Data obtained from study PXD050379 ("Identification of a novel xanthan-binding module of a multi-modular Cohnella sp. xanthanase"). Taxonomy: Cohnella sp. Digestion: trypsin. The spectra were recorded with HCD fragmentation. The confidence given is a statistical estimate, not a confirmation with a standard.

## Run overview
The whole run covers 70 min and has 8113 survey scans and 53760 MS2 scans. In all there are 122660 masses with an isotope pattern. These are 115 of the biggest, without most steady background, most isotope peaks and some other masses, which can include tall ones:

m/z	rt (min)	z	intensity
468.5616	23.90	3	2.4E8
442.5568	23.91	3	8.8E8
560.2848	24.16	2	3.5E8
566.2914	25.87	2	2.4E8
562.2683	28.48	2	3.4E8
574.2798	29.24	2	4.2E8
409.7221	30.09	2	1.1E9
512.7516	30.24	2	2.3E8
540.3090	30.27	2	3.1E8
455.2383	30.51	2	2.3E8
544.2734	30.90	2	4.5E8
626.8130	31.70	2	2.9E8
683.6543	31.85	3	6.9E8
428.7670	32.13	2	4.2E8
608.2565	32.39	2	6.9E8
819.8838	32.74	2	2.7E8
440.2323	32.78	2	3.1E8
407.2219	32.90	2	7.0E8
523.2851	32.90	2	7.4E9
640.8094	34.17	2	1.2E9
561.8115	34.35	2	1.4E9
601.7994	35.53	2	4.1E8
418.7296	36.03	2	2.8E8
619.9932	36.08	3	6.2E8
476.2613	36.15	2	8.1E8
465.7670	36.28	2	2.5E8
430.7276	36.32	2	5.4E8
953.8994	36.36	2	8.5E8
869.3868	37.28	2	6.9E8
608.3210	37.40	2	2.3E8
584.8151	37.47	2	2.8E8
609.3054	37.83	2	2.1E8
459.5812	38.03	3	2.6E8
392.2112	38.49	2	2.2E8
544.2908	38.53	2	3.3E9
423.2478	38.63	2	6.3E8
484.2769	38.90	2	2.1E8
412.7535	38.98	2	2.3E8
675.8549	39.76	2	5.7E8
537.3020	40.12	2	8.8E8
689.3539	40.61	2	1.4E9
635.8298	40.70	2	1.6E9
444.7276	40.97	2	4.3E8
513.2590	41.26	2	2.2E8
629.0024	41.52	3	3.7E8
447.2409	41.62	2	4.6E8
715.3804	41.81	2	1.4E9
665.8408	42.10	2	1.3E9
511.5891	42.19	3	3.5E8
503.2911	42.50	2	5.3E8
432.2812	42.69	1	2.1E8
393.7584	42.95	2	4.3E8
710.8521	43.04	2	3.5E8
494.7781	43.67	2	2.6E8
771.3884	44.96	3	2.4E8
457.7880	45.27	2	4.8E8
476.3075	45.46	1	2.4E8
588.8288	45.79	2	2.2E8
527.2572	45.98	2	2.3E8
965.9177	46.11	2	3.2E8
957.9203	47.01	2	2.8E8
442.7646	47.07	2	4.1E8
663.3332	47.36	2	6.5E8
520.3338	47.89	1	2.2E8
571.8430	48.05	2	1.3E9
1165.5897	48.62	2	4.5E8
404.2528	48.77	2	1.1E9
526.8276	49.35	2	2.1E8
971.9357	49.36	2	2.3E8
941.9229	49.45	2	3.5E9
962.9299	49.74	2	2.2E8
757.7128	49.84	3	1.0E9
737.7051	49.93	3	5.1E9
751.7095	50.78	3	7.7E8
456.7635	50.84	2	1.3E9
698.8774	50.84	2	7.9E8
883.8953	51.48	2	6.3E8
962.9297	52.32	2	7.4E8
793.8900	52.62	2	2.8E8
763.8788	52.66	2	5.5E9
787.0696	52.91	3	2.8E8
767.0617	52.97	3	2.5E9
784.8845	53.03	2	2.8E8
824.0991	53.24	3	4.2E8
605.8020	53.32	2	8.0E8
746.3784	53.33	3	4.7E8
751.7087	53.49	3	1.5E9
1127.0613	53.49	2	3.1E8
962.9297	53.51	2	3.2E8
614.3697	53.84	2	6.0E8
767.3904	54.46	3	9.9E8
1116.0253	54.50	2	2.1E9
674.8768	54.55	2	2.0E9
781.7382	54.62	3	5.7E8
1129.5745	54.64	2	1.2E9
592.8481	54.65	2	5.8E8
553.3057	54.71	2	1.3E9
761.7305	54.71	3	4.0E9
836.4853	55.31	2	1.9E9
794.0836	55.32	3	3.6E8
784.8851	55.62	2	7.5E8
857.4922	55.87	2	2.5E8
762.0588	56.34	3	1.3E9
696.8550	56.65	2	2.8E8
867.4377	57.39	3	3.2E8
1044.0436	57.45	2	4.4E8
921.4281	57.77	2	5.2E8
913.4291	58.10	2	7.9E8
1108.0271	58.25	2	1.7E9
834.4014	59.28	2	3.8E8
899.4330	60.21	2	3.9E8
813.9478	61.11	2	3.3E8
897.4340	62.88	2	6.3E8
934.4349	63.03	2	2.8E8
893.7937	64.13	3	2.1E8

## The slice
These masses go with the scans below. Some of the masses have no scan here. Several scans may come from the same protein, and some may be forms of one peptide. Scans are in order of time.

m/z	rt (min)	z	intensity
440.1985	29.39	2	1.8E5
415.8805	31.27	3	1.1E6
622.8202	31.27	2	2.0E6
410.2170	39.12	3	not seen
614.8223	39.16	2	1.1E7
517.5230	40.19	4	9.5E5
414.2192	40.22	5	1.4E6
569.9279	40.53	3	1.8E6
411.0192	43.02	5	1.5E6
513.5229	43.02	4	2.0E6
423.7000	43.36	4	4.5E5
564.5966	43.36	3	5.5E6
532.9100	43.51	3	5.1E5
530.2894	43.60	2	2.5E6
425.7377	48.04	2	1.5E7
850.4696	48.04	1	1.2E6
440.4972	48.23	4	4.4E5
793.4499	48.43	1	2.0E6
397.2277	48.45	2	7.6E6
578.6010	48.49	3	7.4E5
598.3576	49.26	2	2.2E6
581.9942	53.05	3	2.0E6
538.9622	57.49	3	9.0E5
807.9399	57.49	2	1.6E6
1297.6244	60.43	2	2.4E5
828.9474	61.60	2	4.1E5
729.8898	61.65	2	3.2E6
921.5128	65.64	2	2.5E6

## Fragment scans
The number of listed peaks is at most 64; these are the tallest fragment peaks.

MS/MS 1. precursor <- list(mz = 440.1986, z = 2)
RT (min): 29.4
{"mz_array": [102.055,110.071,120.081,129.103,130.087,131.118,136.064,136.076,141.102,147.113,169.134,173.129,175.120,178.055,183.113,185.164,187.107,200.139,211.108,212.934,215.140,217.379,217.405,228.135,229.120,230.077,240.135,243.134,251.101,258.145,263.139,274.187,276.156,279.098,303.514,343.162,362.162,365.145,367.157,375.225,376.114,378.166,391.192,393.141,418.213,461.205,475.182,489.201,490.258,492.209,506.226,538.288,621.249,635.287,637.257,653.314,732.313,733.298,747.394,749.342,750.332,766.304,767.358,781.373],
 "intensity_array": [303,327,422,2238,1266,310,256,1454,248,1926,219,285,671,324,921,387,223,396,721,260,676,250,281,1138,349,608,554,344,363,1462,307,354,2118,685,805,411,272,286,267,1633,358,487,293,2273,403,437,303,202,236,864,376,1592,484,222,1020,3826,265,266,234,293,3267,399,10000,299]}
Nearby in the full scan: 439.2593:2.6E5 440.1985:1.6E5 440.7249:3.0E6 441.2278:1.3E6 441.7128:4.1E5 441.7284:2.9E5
Interpreted peaks:
  102.055 E immonium
  175.120 y1
  215.140 a2
  243.134 b2
  391.192 y3
  461.205 a4
  489.201 b4
  506.226 y4
  637.257 y5
  766.304 y6
Putative peptide: LEMDTDR (prob. 70%)
Further peaks fit a co-eluting peptide: INDYVEK (2+), giving y1 147.113, b2 228.135, y2 276.156, b3 343.162, y3 375.225, y4 538.288, y5 653.314, y6 767.358

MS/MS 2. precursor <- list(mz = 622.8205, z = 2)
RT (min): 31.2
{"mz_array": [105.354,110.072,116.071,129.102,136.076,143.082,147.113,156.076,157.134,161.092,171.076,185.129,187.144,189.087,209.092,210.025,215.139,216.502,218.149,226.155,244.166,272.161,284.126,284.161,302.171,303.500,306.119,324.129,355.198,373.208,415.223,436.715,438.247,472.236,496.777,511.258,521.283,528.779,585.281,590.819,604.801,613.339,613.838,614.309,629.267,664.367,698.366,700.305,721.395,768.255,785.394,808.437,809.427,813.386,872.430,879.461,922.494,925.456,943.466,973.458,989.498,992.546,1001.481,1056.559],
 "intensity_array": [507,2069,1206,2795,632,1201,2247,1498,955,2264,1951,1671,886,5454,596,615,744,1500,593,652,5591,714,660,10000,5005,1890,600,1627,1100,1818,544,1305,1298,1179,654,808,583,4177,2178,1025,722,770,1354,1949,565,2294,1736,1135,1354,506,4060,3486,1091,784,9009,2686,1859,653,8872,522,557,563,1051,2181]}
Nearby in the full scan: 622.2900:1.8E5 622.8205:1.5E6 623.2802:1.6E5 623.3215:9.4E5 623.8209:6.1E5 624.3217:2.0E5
Interpreted peaks:
  110.072 H immonium
  129.102 y1-18
  147.113 y1
  157.134 internal-LA-28
  161.092 a2
  171.076 b2-18
  185.129 internal-LA
  187.144 internal-TL-28
  189.087 b2
  215.139 internal-TL
  226.155 y2-18
  244.166 y2
  272.161 internal-LAS
  284.161 b3-18
  302.171 b3
  355.198 b4-18
  373.208 b4
  436.715 y8^2
  438.247 y4
  472.236 y9^2
  496.777 y10-64^2
  521.283 y5-64
  528.779 y10^2
  585.281 y5
  590.819 prec-64^2
  614.309 prec-17^2
  698.366 y6
  721.395 y7-64
  785.394 y7
  872.430 y8
  925.456 y9-18
  943.466 y9
  992.546 y10-64
  1001.481 b10
  1056.559 y10
Putative peptide: STLASSIM(+15.99)GHPK (prob. 99%)

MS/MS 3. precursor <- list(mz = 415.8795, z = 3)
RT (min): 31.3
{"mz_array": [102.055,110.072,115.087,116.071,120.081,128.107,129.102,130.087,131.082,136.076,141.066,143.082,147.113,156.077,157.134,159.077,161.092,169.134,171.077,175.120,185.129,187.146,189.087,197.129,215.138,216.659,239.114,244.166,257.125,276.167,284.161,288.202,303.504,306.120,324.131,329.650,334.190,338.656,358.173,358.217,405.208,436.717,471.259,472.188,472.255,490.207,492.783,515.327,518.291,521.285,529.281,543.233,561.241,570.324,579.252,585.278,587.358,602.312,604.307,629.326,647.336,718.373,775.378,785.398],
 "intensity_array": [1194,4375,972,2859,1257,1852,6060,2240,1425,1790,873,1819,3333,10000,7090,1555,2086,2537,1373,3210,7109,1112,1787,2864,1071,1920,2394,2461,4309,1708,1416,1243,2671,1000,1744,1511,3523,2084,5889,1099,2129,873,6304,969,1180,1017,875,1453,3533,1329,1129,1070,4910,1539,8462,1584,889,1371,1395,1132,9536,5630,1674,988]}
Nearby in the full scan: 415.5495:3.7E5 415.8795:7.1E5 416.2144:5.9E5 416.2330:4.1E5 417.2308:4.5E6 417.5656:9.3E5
Interpreted peaks:
  110.072 H immonium
  129.102 y1-18
  130.087 y1-17
  147.113 y1
  161.092 a2
  171.077 b2-18
  189.087 b2
  244.166 y2
  284.161 b3-18
  436.717 y8^2
  521.285 y5-64
  585.278 y5
  785.398 y7
Putative peptide: STLASSIM(+15.99)GHPK isolated at M+1 (prob. 75%)

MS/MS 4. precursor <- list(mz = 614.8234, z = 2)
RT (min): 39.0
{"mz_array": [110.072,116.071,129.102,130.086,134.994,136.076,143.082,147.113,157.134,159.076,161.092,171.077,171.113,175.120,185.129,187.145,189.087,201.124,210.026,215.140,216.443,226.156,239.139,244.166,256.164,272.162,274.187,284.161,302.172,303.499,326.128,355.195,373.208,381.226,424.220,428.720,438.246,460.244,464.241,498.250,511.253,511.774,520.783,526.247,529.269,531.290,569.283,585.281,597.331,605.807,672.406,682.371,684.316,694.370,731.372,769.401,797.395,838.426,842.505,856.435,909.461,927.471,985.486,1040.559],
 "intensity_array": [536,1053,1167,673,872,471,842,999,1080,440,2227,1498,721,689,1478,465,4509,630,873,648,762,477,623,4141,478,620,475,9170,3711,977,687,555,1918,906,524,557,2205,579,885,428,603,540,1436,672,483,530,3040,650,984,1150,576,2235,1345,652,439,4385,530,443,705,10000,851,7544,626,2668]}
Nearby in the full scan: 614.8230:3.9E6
Compared with scan 2, this peptide measures about 15.99 Da lighter. The peaks in common include that scan's b2, b3, b4, y1, y2 and y4. Shifted by that mass: scan 2's b10 to 985.486, y5 to 569.283, y6 to 682.371, y7 to 769.401, y8 to 856.435.
Interpreted peaks:
  110.072 H immonium
  129.102 y1-18
  130.086 y1-17
  147.113 y1
  157.134 internal-LA-28
  159.076 internal-AS
  161.092 a2
  171.077 b2-18
  185.129 internal-LA
  187.145 internal-TL-28
  189.087 b2
  201.124 internal-SI
  215.140 internal-TL
  226.156 y2-18
  244.166 y2
  272.162 internal-LAS
  284.161 b3-18
  302.172 b3
  326.128 internal-MGH
  355.195 b4-18
  373.208 b4
  381.226 y3
  428.720 y8^2
  438.246 y4
  460.244 b5
  464.241 y9^2
  511.774 y10-18^2
  520.783 y10^2
  529.269 b6-18
  569.283 y5
  682.371 y6
  769.401 y7
  838.426 y8-18
  856.435 y8
  909.461 y9-18
  927.471 y9
  985.486 b10
  1040.559 y10
Putative peptide: STLASSIMGHPK (prob. 99%)

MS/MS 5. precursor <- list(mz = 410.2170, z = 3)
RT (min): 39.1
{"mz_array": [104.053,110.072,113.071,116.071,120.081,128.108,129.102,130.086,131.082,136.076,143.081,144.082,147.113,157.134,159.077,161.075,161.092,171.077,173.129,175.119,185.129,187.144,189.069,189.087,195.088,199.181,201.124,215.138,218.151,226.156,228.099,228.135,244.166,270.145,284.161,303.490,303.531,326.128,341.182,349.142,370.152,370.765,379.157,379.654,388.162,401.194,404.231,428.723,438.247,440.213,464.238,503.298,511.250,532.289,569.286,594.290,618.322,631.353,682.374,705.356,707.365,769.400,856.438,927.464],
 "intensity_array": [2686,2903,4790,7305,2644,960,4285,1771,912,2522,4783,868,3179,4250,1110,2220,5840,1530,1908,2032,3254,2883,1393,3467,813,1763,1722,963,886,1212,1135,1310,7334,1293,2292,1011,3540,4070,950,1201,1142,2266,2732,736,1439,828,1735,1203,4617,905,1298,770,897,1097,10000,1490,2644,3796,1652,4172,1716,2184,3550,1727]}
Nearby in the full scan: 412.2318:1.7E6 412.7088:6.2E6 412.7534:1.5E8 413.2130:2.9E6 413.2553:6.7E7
The same neutral mass as scan 4, at another charge and at about the same time. Recurring here: scan 4's y4, y5, y6, y7, y8, y8^2, y9 and y9^2.
Interpreted peaks:
  104.053 M immonium
  110.072 H immonium
  129.102 y1-18
  130.086 y1-17
  147.113 y1
  161.092 a2
  171.077 b2-18
  189.087 b2
  226.156 y2-18
  244.166 y2
  284.161 b3-18
  326.128 internal-MGH
  428.723 y8^2
  438.247 y4
  464.238 y9^2
  569.286 y5
  682.374 y6
  769.400 y7
  856.438 y8
  927.464 y9
Putative peptide: STLASSIMGHPK (prob. 99%)

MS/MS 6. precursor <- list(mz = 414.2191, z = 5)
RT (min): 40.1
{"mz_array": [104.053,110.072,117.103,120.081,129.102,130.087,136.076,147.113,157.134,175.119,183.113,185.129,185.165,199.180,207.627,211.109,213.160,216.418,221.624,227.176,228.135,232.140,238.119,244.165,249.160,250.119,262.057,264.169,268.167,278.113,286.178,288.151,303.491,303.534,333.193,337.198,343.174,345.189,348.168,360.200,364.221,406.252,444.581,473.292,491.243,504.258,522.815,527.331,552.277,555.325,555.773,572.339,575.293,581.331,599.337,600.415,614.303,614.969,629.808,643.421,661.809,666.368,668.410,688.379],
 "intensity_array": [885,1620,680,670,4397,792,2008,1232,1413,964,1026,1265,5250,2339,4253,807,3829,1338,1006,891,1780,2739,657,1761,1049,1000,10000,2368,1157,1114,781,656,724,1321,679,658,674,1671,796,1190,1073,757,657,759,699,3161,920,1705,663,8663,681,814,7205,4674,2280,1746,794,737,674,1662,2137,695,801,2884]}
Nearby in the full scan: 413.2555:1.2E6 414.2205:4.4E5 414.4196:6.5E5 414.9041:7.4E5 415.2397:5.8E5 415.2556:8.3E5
Interpreted peaks:
  104.053 M immonium
  110.072 H immonium
  136.076 Y immonium
  175.119 y1
  199.180 a2
  227.176 b2
  232.140 y2
  343.174 y3-17
  360.200 y3
  491.243 y4
  555.773 y9^2
  614.303 y15^3
  629.808 y11-64^2
  661.809 y11^2
Putative peptide: LLNYIKPDHVHVM(+15.99)MQGR (prob. 85%); alternatively LLNYIKPDHVHVMM(+15.99)QGR (prob. 5%)
The fragments leave the site open.
Further peaks fit a co-eluting peptide: SRTPIIAGNWK (3+), giving y1 147.113, y2 333.193, b3 345.189, y4 504.258, b5 555.325, y5 575.293, b6 668.410, y6 688.379

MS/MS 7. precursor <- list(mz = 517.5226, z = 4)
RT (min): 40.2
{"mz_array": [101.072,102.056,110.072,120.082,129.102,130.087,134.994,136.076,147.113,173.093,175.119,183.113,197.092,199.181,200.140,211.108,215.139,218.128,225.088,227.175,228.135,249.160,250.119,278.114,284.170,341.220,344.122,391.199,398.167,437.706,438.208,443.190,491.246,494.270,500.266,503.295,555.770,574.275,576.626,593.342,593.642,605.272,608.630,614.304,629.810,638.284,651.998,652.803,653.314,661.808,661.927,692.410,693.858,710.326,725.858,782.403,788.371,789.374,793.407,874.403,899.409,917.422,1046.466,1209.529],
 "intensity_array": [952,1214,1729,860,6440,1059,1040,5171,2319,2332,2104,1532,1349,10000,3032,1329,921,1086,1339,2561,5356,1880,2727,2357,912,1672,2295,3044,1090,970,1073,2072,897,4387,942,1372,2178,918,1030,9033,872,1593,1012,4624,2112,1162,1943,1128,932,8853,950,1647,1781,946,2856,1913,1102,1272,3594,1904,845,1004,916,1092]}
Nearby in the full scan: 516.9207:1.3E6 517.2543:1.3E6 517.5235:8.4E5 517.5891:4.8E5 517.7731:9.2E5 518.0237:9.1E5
Same neutral mass as scan 6, at another charge and at about the same time. The peaks in common include scan 6's b2, y1, y4, y9^2, y11^2 and y15^3.
Interpreted peaks:
  101.072 Q immonium
  110.072 H immonium
  136.076 Y immonium
  175.119 y1
  199.181 a2
  227.175 b2
  341.220 b3
  391.199 internal-LNY
  437.706 y7^2
  438.208 y7^2+i
  491.246 y4
  555.770 y9^2
  574.275 y5-64
  614.304 y15^3
  629.810 y11-64^2
  638.284 y5
  651.998 y16^3
  652.803 y11-18^2
  661.808 y11^2
  693.858 y12-64^2
  725.858 y12^2
  782.403 y13^2
  874.403 y7
Putative peptide: LLNYIKPDHVHVM(+15.99)MQGR (prob. 90%); alternatively LLNYIKPDHVHVMM(+15.99)QGR (prob. 10%)
The fragments leave the site open.

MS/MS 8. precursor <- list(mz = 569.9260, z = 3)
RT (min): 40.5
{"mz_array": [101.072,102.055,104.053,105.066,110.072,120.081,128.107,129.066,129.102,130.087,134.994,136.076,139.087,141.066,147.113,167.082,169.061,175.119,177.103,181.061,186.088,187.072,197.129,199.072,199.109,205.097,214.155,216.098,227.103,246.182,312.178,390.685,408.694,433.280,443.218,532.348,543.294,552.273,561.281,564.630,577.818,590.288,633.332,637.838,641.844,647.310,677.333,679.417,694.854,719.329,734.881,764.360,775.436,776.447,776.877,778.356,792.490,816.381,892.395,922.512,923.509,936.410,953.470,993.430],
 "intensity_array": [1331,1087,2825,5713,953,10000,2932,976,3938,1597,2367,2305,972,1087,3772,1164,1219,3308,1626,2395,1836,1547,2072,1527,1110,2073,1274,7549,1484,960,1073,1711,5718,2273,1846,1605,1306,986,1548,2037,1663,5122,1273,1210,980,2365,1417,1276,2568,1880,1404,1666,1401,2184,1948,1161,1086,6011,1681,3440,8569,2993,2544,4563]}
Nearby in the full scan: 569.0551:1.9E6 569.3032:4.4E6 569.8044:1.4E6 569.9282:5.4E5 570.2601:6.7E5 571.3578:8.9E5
Interpreted peaks:
  102.055 E immonium
  104.053 M immonium
  110.072 H immonium
  120.081 F immonium
  175.119 y1
  312.178 y2
  408.694 y6^2
  443.218 y3
  590.288 y4
  647.310 b5
  719.329 y5
  778.356 b6
  816.381 y6
  892.395 b7
Putative peptide: M(+15.99)KELEMNPEFMHR (prob. 85%); alternatively MKELEM(+15.99)NPEFMHR (prob. 15%)
The fragments leave the site open.
Further peaks fit a co-eluting peptide: FGGDSMEEIR (2+), giving b2 205.097, y5 677.333, y6 764.360, y8 936.410, y9 993.430

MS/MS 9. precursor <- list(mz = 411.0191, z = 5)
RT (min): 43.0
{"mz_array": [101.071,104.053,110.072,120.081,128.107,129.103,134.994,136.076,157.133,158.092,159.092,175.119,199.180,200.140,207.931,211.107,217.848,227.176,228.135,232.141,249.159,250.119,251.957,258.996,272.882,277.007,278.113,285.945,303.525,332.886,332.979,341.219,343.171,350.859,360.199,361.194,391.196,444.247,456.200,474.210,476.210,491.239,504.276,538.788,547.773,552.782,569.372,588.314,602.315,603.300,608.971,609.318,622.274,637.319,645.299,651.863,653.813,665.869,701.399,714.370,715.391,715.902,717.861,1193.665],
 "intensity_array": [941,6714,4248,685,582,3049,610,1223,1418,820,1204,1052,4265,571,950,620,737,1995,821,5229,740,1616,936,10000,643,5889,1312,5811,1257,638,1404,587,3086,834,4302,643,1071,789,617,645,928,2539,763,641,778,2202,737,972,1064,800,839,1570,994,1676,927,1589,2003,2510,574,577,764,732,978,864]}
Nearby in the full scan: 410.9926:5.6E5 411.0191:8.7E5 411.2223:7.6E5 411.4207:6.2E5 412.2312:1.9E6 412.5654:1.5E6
Relative to scan 6, this peptide measures about 16.00 Da lighter. Shared peaks include that scan's b2, y1, y2, y3 and y4. Moved by the same mass, divided by the ion's charge: scan 6's y9^2 to 547.773, y11^2 to 653.813, y15^3 to 608.971.
Interpreted peaks:
  101.071 Q immonium
  104.053 M immonium
  110.072 H immonium
  136.076 Y immonium
  158.092 y1-17
  175.119 y1
  199.180 a2
  200.140 internal-LN-28
  227.176 b2
  228.135 internal-LN
  232.141 y2
  250.119 internal-NY-28
  278.113 internal-NY
  341.219 b3
  343.171 y3-17
  360.199 y3
  391.196 internal-LNY
  444.247 b11^3
  474.210 y4-17
  491.239 y4
  504.276 b4
  547.773 y9^2
  608.971 y15^3
  622.274 y5
  645.299 y11-17^2
  653.813 y11^2
  665.869 b11^2
  715.391 b12^2
  717.861 y12^2
  1193.665 b10
Putative peptide: LLNYIKPDHVHVMMQGR (prob. 99%)

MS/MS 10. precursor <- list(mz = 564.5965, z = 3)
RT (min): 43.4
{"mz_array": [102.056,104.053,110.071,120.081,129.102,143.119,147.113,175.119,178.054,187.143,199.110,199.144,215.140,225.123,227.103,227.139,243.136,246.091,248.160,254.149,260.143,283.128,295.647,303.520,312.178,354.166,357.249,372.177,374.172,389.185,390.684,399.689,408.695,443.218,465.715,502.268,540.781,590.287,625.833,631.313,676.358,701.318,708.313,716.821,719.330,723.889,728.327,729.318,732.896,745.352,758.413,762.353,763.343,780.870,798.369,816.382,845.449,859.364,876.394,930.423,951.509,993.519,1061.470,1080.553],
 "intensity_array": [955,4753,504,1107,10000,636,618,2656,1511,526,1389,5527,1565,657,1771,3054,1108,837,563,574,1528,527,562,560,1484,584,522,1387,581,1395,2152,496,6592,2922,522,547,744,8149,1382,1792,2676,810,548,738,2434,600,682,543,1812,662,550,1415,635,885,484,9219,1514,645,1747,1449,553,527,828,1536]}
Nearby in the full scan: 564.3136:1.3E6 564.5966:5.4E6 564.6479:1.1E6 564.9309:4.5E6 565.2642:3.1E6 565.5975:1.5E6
Against scan 8, this peptide measures about 15.99 Da lighter. Recurring here: scan 8's y1, y2, y3, y4, y5, y6 and y6^2. Moved by the same mass: scan 8's b5 to 631.313, b6 to 762.353, b7 to 876.394.
Interpreted peaks:
  102.056 E immonium
  104.053 M immonium
  110.071 H immonium
  120.081 F immonium
  175.119 y1
  199.110 internal-PE-28
  227.103 internal-PE
  246.091 internal-MN
  260.143 b2
  295.647 y4^2
  312.178 y2
  354.166 internal-ELE-18
  372.177 internal-ELE
  374.172 internal-LEM
  389.185 b3
  399.689 y6-18^2
  408.695 y6^2
  443.218 y3
  465.715 y7^2
  502.268 b4
  590.287 y4
  631.313 b5
  701.318 y5-18
  708.313 y11-17^2
  716.821 y11^2
  719.330 y5
  762.353 b6
  780.870 y12^2
  798.369 y6-18
  816.382 y6
  859.364 b7-17
  876.394 b7
  930.423 y7
  1061.470 y8
Putative peptide: MKELEMNPEFMHR (prob. 99%)

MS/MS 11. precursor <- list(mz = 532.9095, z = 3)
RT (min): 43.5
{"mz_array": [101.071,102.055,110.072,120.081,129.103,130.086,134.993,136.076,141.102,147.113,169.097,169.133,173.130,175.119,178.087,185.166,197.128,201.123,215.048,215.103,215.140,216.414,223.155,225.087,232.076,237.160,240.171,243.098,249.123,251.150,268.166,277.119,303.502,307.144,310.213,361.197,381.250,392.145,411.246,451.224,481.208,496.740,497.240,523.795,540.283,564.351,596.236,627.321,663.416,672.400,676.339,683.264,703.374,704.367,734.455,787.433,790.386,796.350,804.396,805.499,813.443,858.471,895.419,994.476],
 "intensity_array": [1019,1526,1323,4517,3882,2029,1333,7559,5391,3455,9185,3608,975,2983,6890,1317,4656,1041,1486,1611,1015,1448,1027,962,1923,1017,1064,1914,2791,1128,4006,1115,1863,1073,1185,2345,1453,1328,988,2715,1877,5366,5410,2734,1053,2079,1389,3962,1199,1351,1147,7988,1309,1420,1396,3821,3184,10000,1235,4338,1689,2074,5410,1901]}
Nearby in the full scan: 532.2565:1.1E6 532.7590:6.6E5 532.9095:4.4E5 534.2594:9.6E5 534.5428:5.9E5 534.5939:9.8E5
Interpreted peaks:
  102.055 E immonium
  110.072 H immonium
  120.081 F immonium
  136.076 Y immonium
  175.119 y1
  232.076 b2
  411.246 y3
  540.283 y4
  627.321 y5
  790.386 y6
  994.476 y8
Putative peptide: AC(+57.02)EELGFYSEVHR (prob. 99%)

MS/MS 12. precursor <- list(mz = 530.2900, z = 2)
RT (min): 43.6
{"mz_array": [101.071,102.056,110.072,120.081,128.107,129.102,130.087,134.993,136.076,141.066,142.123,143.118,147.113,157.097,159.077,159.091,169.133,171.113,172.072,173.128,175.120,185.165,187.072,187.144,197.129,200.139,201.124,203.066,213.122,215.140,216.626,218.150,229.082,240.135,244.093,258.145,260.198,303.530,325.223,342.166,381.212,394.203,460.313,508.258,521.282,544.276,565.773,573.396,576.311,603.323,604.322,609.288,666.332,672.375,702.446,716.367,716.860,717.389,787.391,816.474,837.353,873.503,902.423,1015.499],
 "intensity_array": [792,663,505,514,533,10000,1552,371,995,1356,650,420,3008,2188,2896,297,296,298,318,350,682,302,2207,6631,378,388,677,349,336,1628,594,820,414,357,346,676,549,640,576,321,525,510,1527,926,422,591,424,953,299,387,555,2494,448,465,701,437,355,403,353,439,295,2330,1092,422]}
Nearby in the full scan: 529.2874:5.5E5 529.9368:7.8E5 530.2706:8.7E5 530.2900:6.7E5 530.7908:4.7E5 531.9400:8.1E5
Interpreted peaks:
  102.056 E immonium
  129.102 y1-18
  130.087 y1-17
  147.113 y1
  159.077 a2
  187.072 b2
  244.093 b3
  260.198 y2
  460.313 y4
  521.282 prec-18^2
  573.396 y5
  702.446 y6
  816.474 y7
  873.503 y8
Putative peptide: GEGNEISLIK (prob. 99%)

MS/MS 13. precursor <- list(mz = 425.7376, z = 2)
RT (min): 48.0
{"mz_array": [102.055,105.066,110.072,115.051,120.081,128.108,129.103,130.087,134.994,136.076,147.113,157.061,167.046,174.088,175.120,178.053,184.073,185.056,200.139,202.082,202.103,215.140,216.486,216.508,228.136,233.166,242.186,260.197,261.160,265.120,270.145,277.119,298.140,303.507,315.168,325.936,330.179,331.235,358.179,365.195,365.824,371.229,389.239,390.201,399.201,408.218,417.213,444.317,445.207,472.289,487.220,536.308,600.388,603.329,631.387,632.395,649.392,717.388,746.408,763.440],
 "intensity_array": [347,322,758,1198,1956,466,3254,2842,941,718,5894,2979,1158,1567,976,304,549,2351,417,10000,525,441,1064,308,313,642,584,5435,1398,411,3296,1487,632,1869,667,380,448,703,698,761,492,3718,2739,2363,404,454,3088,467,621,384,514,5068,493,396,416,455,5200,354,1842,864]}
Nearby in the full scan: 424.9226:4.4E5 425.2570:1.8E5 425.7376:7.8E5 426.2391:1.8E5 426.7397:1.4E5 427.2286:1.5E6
Interpreted peaks:
  102.055 E immonium
  120.081 F immonium
  129.103 y1-18
  130.087 y1-17
  147.113 y1
  174.088 a2
  184.073 b2-18
  185.056 b2-17
  200.139 internal-NL-28
  202.082 b2
  228.136 internal-NL
  233.166 internal-LF-28
  242.186 y2-18
  260.197 y2
  261.160 internal-LF
  277.119 internal-FE
  298.140 b3-17
  315.168 b3
  371.229 y3-18
  389.239 y3
  390.201 internal-LFE
  445.207 b4-17
  536.308 y4
  631.387 y5-18
  649.392 y5
  746.408 y6-17
  763.440 y6
Putative peptide: SNLFEIK (prob. 99%)

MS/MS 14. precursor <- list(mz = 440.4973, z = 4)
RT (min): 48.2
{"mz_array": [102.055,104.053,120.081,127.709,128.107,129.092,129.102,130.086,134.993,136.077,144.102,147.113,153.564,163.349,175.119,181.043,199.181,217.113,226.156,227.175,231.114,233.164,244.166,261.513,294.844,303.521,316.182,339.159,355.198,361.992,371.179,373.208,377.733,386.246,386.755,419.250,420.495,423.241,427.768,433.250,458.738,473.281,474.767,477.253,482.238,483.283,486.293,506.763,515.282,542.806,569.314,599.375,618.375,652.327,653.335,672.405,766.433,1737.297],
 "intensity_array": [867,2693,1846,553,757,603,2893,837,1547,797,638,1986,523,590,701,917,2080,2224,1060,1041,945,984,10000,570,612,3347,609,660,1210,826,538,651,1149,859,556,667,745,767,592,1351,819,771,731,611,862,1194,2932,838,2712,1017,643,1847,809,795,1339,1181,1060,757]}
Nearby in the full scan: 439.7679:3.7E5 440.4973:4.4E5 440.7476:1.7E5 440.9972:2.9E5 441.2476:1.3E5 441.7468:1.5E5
Interpreted peaks:
  102.055 E immonium
  104.053 M immonium
  129.102 y1-18
  130.086 y1-17
  147.113 y1
  226.156 y2-18
  244.166 y2
  294.844 b7^3
  355.198 y3-18
  373.208 y3
  377.733 b6^2
  433.250 b7-17^2
  486.293 y4
  506.763 b8-17^2
  515.282 b8^2
  599.375 y5
Putative peptide: KRNEILQM(+15.99)MLLEPK (prob. 95%)

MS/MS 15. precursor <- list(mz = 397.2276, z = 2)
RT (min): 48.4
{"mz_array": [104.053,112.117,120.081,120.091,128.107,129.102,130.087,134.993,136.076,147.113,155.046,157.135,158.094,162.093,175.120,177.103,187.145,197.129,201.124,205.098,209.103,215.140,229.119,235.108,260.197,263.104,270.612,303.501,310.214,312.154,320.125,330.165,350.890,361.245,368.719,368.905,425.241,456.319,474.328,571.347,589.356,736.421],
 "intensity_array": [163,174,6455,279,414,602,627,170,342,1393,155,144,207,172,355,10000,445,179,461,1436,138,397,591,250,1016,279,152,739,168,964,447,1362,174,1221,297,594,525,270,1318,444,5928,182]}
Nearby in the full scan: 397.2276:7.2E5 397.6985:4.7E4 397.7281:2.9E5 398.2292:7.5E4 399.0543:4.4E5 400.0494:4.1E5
Interpreted peaks:
  120.081 F immonium
  129.102 y1-18
  130.087 y1-17
  147.113 y1
  177.103 a2
  187.145 internal-LT-28
  197.129 internal-LT-18
  201.124 internal-DL-28
  205.098 b2
  215.140 internal-LT
  229.119 internal-DL
  235.108 internal-FD-28
  260.197 y2
  263.104 internal-FD
  312.154 internal-DLT-18
  320.125 b3
  330.165 internal-DLT
  361.245 y3
  368.719 y6^2
  456.319 y4-18
  474.328 y4
  571.347 y5-18
  589.356 y5
  736.421 y6
Putative peptide: GFDLTIK (prob. 99%)

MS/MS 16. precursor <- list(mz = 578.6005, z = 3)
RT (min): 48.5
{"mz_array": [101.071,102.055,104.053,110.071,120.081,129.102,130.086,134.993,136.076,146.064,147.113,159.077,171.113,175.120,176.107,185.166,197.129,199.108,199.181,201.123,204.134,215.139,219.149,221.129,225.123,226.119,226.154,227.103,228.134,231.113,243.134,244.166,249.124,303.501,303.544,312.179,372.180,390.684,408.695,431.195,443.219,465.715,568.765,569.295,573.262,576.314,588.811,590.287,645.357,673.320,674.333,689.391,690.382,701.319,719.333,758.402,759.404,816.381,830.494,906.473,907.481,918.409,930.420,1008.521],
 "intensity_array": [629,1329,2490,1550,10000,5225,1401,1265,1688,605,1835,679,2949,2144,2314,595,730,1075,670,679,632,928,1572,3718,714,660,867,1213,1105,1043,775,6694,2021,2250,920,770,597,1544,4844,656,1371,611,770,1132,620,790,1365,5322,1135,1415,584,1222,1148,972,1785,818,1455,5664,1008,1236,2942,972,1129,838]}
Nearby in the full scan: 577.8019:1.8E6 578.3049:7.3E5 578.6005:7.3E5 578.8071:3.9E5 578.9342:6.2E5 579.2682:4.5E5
Relative to scan 10, this peptide measures about 42.01 Da heavier. Recurring here: scan 10's y2, y3, y4, y5, y6, y6^2, y7 and y7^2. Shifted by that mass: that scan's b3 to 431.195, b5 to 673.320, b7 to 918.409.
Interpreted peaks:
  102.055 E immonium
  104.053 M immonium
  110.071 H immonium
  120.081 F immonium
  146.064 a1
  175.120 y1
  312.179 y2
  372.180 internal-ELE
  408.695 y6^2
  431.195 b3
  443.219 y3
  465.715 y7^2
  573.262 y4-17
  590.287 y4
  673.320 b5
  701.319 y5-18
  719.333 y5
  816.381 y6
  918.409 b7
  930.420 y7
Putative peptide: (+42.01)-MKELEMNPEFMHR (prob. 90%)

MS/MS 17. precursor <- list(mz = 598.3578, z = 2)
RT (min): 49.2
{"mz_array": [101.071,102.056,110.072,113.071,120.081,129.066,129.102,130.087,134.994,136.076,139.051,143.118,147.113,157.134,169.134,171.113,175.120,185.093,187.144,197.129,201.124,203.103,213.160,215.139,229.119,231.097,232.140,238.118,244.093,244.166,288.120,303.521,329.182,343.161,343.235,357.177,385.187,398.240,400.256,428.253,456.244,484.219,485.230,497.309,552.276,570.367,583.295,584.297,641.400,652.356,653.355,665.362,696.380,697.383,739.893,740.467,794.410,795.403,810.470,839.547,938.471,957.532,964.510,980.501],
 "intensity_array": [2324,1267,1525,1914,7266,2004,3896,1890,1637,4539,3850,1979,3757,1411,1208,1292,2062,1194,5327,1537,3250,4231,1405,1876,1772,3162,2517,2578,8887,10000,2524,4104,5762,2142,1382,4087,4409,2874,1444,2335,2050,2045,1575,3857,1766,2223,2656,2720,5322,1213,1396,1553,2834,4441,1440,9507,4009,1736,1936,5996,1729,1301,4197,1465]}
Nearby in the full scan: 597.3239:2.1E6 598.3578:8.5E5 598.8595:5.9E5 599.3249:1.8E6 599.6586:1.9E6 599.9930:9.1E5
Interpreted peaks:
  101.071 a2
  129.066 b2
  129.102 y1-18
  130.087 y1-17
  147.113 y1
  244.093 b3
  244.166 y2
  329.182 a4
  343.235 y3
  357.177 b4
  400.256 y4
  428.253 a5
  456.244 b5
  570.367 y6
  641.400 y7
  697.383 b8
  740.467 y8
Putative peptide: GADIVVAAVGVPK (prob. 99%)

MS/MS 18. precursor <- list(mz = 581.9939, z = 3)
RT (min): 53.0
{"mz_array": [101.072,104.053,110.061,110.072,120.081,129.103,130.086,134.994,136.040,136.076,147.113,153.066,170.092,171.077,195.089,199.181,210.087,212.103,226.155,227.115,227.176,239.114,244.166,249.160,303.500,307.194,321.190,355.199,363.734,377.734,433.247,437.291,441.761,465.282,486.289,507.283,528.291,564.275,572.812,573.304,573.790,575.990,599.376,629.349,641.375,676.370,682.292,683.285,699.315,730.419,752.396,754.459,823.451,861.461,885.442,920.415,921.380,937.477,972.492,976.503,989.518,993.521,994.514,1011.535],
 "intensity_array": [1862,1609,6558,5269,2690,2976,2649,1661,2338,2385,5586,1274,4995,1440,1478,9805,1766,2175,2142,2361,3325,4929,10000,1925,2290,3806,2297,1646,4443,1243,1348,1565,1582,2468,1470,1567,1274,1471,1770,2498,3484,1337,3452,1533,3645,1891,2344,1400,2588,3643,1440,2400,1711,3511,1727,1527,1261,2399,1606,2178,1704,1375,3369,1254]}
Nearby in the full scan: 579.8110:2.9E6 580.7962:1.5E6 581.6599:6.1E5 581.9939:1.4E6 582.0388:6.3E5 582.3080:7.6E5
Interpreted peaks:
  101.072 Q immonium
  104.053 M immonium
  129.103 y1-18
  130.086 y1-17
  147.113 y1
  226.155 y2-18
  244.166 y2
  321.190 b5^2
  355.199 y3-18
  377.734 b6^2
  433.247 b7-17^2
  441.761 b7^2
  486.289 y4
  507.283 b8^2
  528.291 b4
  575.990 prec-17^3
  599.376 y5
  629.349 b10^2
  641.375 b5
  730.419 y6
  754.459 b6
  861.461 y7
  972.492 y8-17
  989.518 y8
Putative peptide: KRNEILQMMLLEPK isolated at M+1 (prob. 99%)

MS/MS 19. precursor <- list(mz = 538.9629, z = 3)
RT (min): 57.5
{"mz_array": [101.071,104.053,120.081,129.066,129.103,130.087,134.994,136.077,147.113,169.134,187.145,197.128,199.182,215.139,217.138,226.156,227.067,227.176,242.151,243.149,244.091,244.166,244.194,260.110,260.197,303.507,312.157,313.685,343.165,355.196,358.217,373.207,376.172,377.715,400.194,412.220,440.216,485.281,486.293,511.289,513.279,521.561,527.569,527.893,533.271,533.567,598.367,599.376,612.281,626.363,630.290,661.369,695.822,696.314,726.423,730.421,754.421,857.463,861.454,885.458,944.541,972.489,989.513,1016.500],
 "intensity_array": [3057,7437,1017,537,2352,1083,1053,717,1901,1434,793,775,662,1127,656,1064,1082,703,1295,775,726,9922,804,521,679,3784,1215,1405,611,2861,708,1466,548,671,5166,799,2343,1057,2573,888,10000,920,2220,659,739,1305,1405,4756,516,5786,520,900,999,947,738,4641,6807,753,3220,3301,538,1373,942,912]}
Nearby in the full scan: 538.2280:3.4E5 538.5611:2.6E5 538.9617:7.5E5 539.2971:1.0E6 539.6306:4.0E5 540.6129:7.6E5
Compared with scan 14, the neutral mass is about 144.09 Da lighter. Recurring here: that scan's y1, y2, y3, y4 and y5.
Interpreted peaks:
  101.071 Q immonium
  104.053 M immonium
  129.103 y1-18
  130.087 y1-17
  136.077 b2^2
  147.113 y1
  199.182 internal-IL-28
  226.156 y2-18
  227.176 internal-IL
  242.151 internal-LQ
  244.091 internal-NE
  244.166 y2
  313.685 b5^2
  355.196 y3-18
  358.217 internal-MLL
  373.207 y3
  376.172 internal-MML
  377.715 b6^2
  400.194 b3
  485.281 a4
  486.293 y4
  513.279 b4
  598.367 a5
  599.376 y5
  626.363 b5
  726.423 a6
  730.421 y6
  754.421 b6
  857.463 a7
  861.454 y7
  885.458 b7
  972.489 y8-17
  989.513 y8
  1016.500 b8
Putative peptide: RNEILQMMLLEPK (prob. 99%)

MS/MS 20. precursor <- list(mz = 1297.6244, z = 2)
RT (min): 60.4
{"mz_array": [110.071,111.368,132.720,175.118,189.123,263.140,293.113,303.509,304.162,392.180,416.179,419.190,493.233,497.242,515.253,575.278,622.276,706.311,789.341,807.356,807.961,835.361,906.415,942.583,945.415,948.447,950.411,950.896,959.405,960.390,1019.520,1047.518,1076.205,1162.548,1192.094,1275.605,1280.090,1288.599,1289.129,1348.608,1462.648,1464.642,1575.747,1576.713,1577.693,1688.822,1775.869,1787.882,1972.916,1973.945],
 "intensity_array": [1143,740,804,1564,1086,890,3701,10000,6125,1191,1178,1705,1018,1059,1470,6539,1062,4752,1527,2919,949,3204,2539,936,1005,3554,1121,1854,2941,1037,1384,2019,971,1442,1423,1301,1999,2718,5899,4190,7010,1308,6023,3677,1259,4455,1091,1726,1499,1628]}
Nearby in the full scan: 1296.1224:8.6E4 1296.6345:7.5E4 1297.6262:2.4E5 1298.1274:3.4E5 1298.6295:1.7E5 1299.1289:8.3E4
Interpreted peaks: nothing assigned
Putative peptide: unidentified

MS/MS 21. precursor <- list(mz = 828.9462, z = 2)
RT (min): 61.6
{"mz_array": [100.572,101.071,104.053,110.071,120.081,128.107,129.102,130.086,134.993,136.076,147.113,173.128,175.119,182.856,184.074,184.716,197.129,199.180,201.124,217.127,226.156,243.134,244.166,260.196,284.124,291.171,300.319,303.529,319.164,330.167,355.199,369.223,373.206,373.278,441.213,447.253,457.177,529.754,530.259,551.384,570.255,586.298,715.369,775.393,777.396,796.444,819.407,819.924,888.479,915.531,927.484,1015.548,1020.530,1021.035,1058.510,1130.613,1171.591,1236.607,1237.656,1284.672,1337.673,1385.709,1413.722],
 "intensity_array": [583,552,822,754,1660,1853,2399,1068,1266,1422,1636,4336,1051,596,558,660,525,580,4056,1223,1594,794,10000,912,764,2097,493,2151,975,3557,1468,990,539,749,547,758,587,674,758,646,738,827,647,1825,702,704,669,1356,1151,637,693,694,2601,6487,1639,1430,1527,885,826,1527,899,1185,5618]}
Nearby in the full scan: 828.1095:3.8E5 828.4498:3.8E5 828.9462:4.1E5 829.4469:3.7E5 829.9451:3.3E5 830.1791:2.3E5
Interpreted peaks: nothing assigned
Putative peptide: not identified

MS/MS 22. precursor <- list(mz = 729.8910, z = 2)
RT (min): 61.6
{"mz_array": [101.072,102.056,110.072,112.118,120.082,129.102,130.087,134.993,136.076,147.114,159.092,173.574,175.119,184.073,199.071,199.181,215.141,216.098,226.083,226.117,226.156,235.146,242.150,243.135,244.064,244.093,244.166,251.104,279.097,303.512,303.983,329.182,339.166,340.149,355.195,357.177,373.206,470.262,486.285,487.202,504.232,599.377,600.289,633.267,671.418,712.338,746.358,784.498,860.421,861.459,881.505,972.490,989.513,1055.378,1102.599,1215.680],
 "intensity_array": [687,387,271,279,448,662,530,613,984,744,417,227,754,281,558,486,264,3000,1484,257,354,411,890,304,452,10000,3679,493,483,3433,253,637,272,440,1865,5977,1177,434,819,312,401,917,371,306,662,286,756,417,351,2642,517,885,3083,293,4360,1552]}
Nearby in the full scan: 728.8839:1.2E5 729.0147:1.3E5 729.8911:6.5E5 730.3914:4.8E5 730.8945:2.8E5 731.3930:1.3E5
Compared with scan 19, this peptide measures about 156.10 Da lighter. Shared peaks include scan 19's y1, y2, y3, y4, y5, y7 and y8. Moved by the same mass: that scan's b3 to 244.093 (b2 here), b4 to 357.177 (b3 here), b5 to 470.262 (b4 here).
Interpreted peaks:
  101.072 Q immonium
  102.056 E immonium
  129.102 y1-18
  130.087 y1-17
  147.114 y1
  215.141 internal-EI-28
  216.098 a2
  226.083 b2-18
  226.156 y2-18
  242.150 internal-LQ
  243.135 internal-EI
  244.093 b2
  244.166 y2
  329.182 a3
  339.166 b3-18
  340.149 b3-17
  355.195 y3-18
  357.177 b3
  373.206 y3
  470.262 b4
  486.285 y4
  504.232 internal-LQMM
  599.377 y5
  712.338 b6-17
  861.459 y7
  972.490 y8-17
  989.513 y8
  1102.599 y9
  1215.680 y10
Putative peptide: NEILQMMLLEPK (prob. 99%)

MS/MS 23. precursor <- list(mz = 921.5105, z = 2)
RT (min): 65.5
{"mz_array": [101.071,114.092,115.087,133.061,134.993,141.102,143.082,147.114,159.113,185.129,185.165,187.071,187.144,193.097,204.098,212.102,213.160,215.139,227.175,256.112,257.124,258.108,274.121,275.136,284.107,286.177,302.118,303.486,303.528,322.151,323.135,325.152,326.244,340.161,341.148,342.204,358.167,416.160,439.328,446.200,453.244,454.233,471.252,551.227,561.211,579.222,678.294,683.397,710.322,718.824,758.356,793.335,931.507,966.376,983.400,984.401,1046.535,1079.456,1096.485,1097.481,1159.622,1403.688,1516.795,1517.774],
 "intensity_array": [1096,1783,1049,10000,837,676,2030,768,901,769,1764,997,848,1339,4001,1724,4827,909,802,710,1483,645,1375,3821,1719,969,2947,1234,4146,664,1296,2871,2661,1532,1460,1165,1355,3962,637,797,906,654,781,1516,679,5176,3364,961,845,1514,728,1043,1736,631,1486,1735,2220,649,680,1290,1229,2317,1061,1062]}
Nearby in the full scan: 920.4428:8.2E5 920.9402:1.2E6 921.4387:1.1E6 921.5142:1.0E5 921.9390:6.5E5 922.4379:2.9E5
Interpreted peaks:
  147.114 y1
  185.165 a2
  213.160 b2
  326.244 b3
  439.328 b4
  683.397 b6
  931.507 y9
  1046.535 y10
  1159.622 y11
  1403.688 y13
Putative peptide: LVILDEIDSGLDIDALK (prob. 90%)

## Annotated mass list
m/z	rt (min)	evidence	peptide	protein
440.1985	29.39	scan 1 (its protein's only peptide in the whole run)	LEMDTDR (uncertain)	NAD-dependent malic enzyme (A0ABT6TD71), if the peptide is right (rests on one peptide)
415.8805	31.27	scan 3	STLASSIM(+15.99)GHPK isolated at M+1 (uncertain)	sufC, if the peptide is right
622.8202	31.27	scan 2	STLASSIM(+15.99)GHPK	sufC
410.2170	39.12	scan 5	STLASSIMGHPK	sufC
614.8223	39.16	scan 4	STLASSIMGHPK	sufC
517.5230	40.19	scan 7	LLNYIKPDHVHVM(+15.99)MQGR (site uncertain)	sufC
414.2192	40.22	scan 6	LLNYIKPDHVHVM(+15.99)MQGR (site uncertain)	sufC
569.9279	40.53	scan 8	M(+15.99)KELEMNPEFMHR (site uncertain)	sufC
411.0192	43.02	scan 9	LLNYIKPDHVHVMMQGR	sufC
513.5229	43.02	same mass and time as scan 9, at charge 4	LLNYIKPDHVHVMMQGR	sufC
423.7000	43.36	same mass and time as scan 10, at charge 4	MKELEMNPEFMHR	sufC
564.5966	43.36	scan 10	MKELEMNPEFMHR	sufC
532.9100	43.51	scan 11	AC(+57.02)EELGFYSEVHR	folD
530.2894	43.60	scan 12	GEGNEISLIK	sufC
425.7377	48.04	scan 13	SNLFEIK	sufC
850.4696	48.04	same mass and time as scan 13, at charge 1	SNLFEIK	sufC
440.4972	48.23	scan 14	KRNEILQM(+15.99)MLLEPK	sufC
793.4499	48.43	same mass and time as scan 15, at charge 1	GFDLTIK	sufC
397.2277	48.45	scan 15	GFDLTIK	sufC
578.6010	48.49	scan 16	(+42.01)-MKELEMNPEFMHR	sufC
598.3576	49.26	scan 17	GADIVVAAVGVPK	folD
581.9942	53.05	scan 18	KRNEILQMMLLEPK isolated at M+1	sufC
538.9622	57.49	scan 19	RNEILQMMLLEPK	sufC
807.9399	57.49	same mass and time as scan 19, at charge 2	RNEILQMMLLEPK	sufC
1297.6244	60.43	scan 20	unknown	-
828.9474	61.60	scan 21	unknown	-
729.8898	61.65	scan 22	NEILQMMLLEPK	sufC
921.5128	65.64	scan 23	LVILDEIDSGLDIDALK	sufC

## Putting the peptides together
- Scans 2, 4, 5, 6, 7, 8, 9, 10, 12, 13, 14, 15, 16, 18, 19, 22 and 23: 10 peptides of Fe-S cluster assembly ATPase SufC (sufC, A0ABT6TFQ2, Cohnella hashimotonis). These scans cover residues 2-8, 22-28, 44-55, 111-120, 129-141, 153-183 and 208-224 of its 259 residues. Scan 3 may belong here too.
- Scans 11 and 17: 2 peptides of Bifunctional protein FolD (folD, A0ABT6TEU3, Cohnella hashimotonis). These scans cover residues 56-68 and 201-213 of its 285 residues.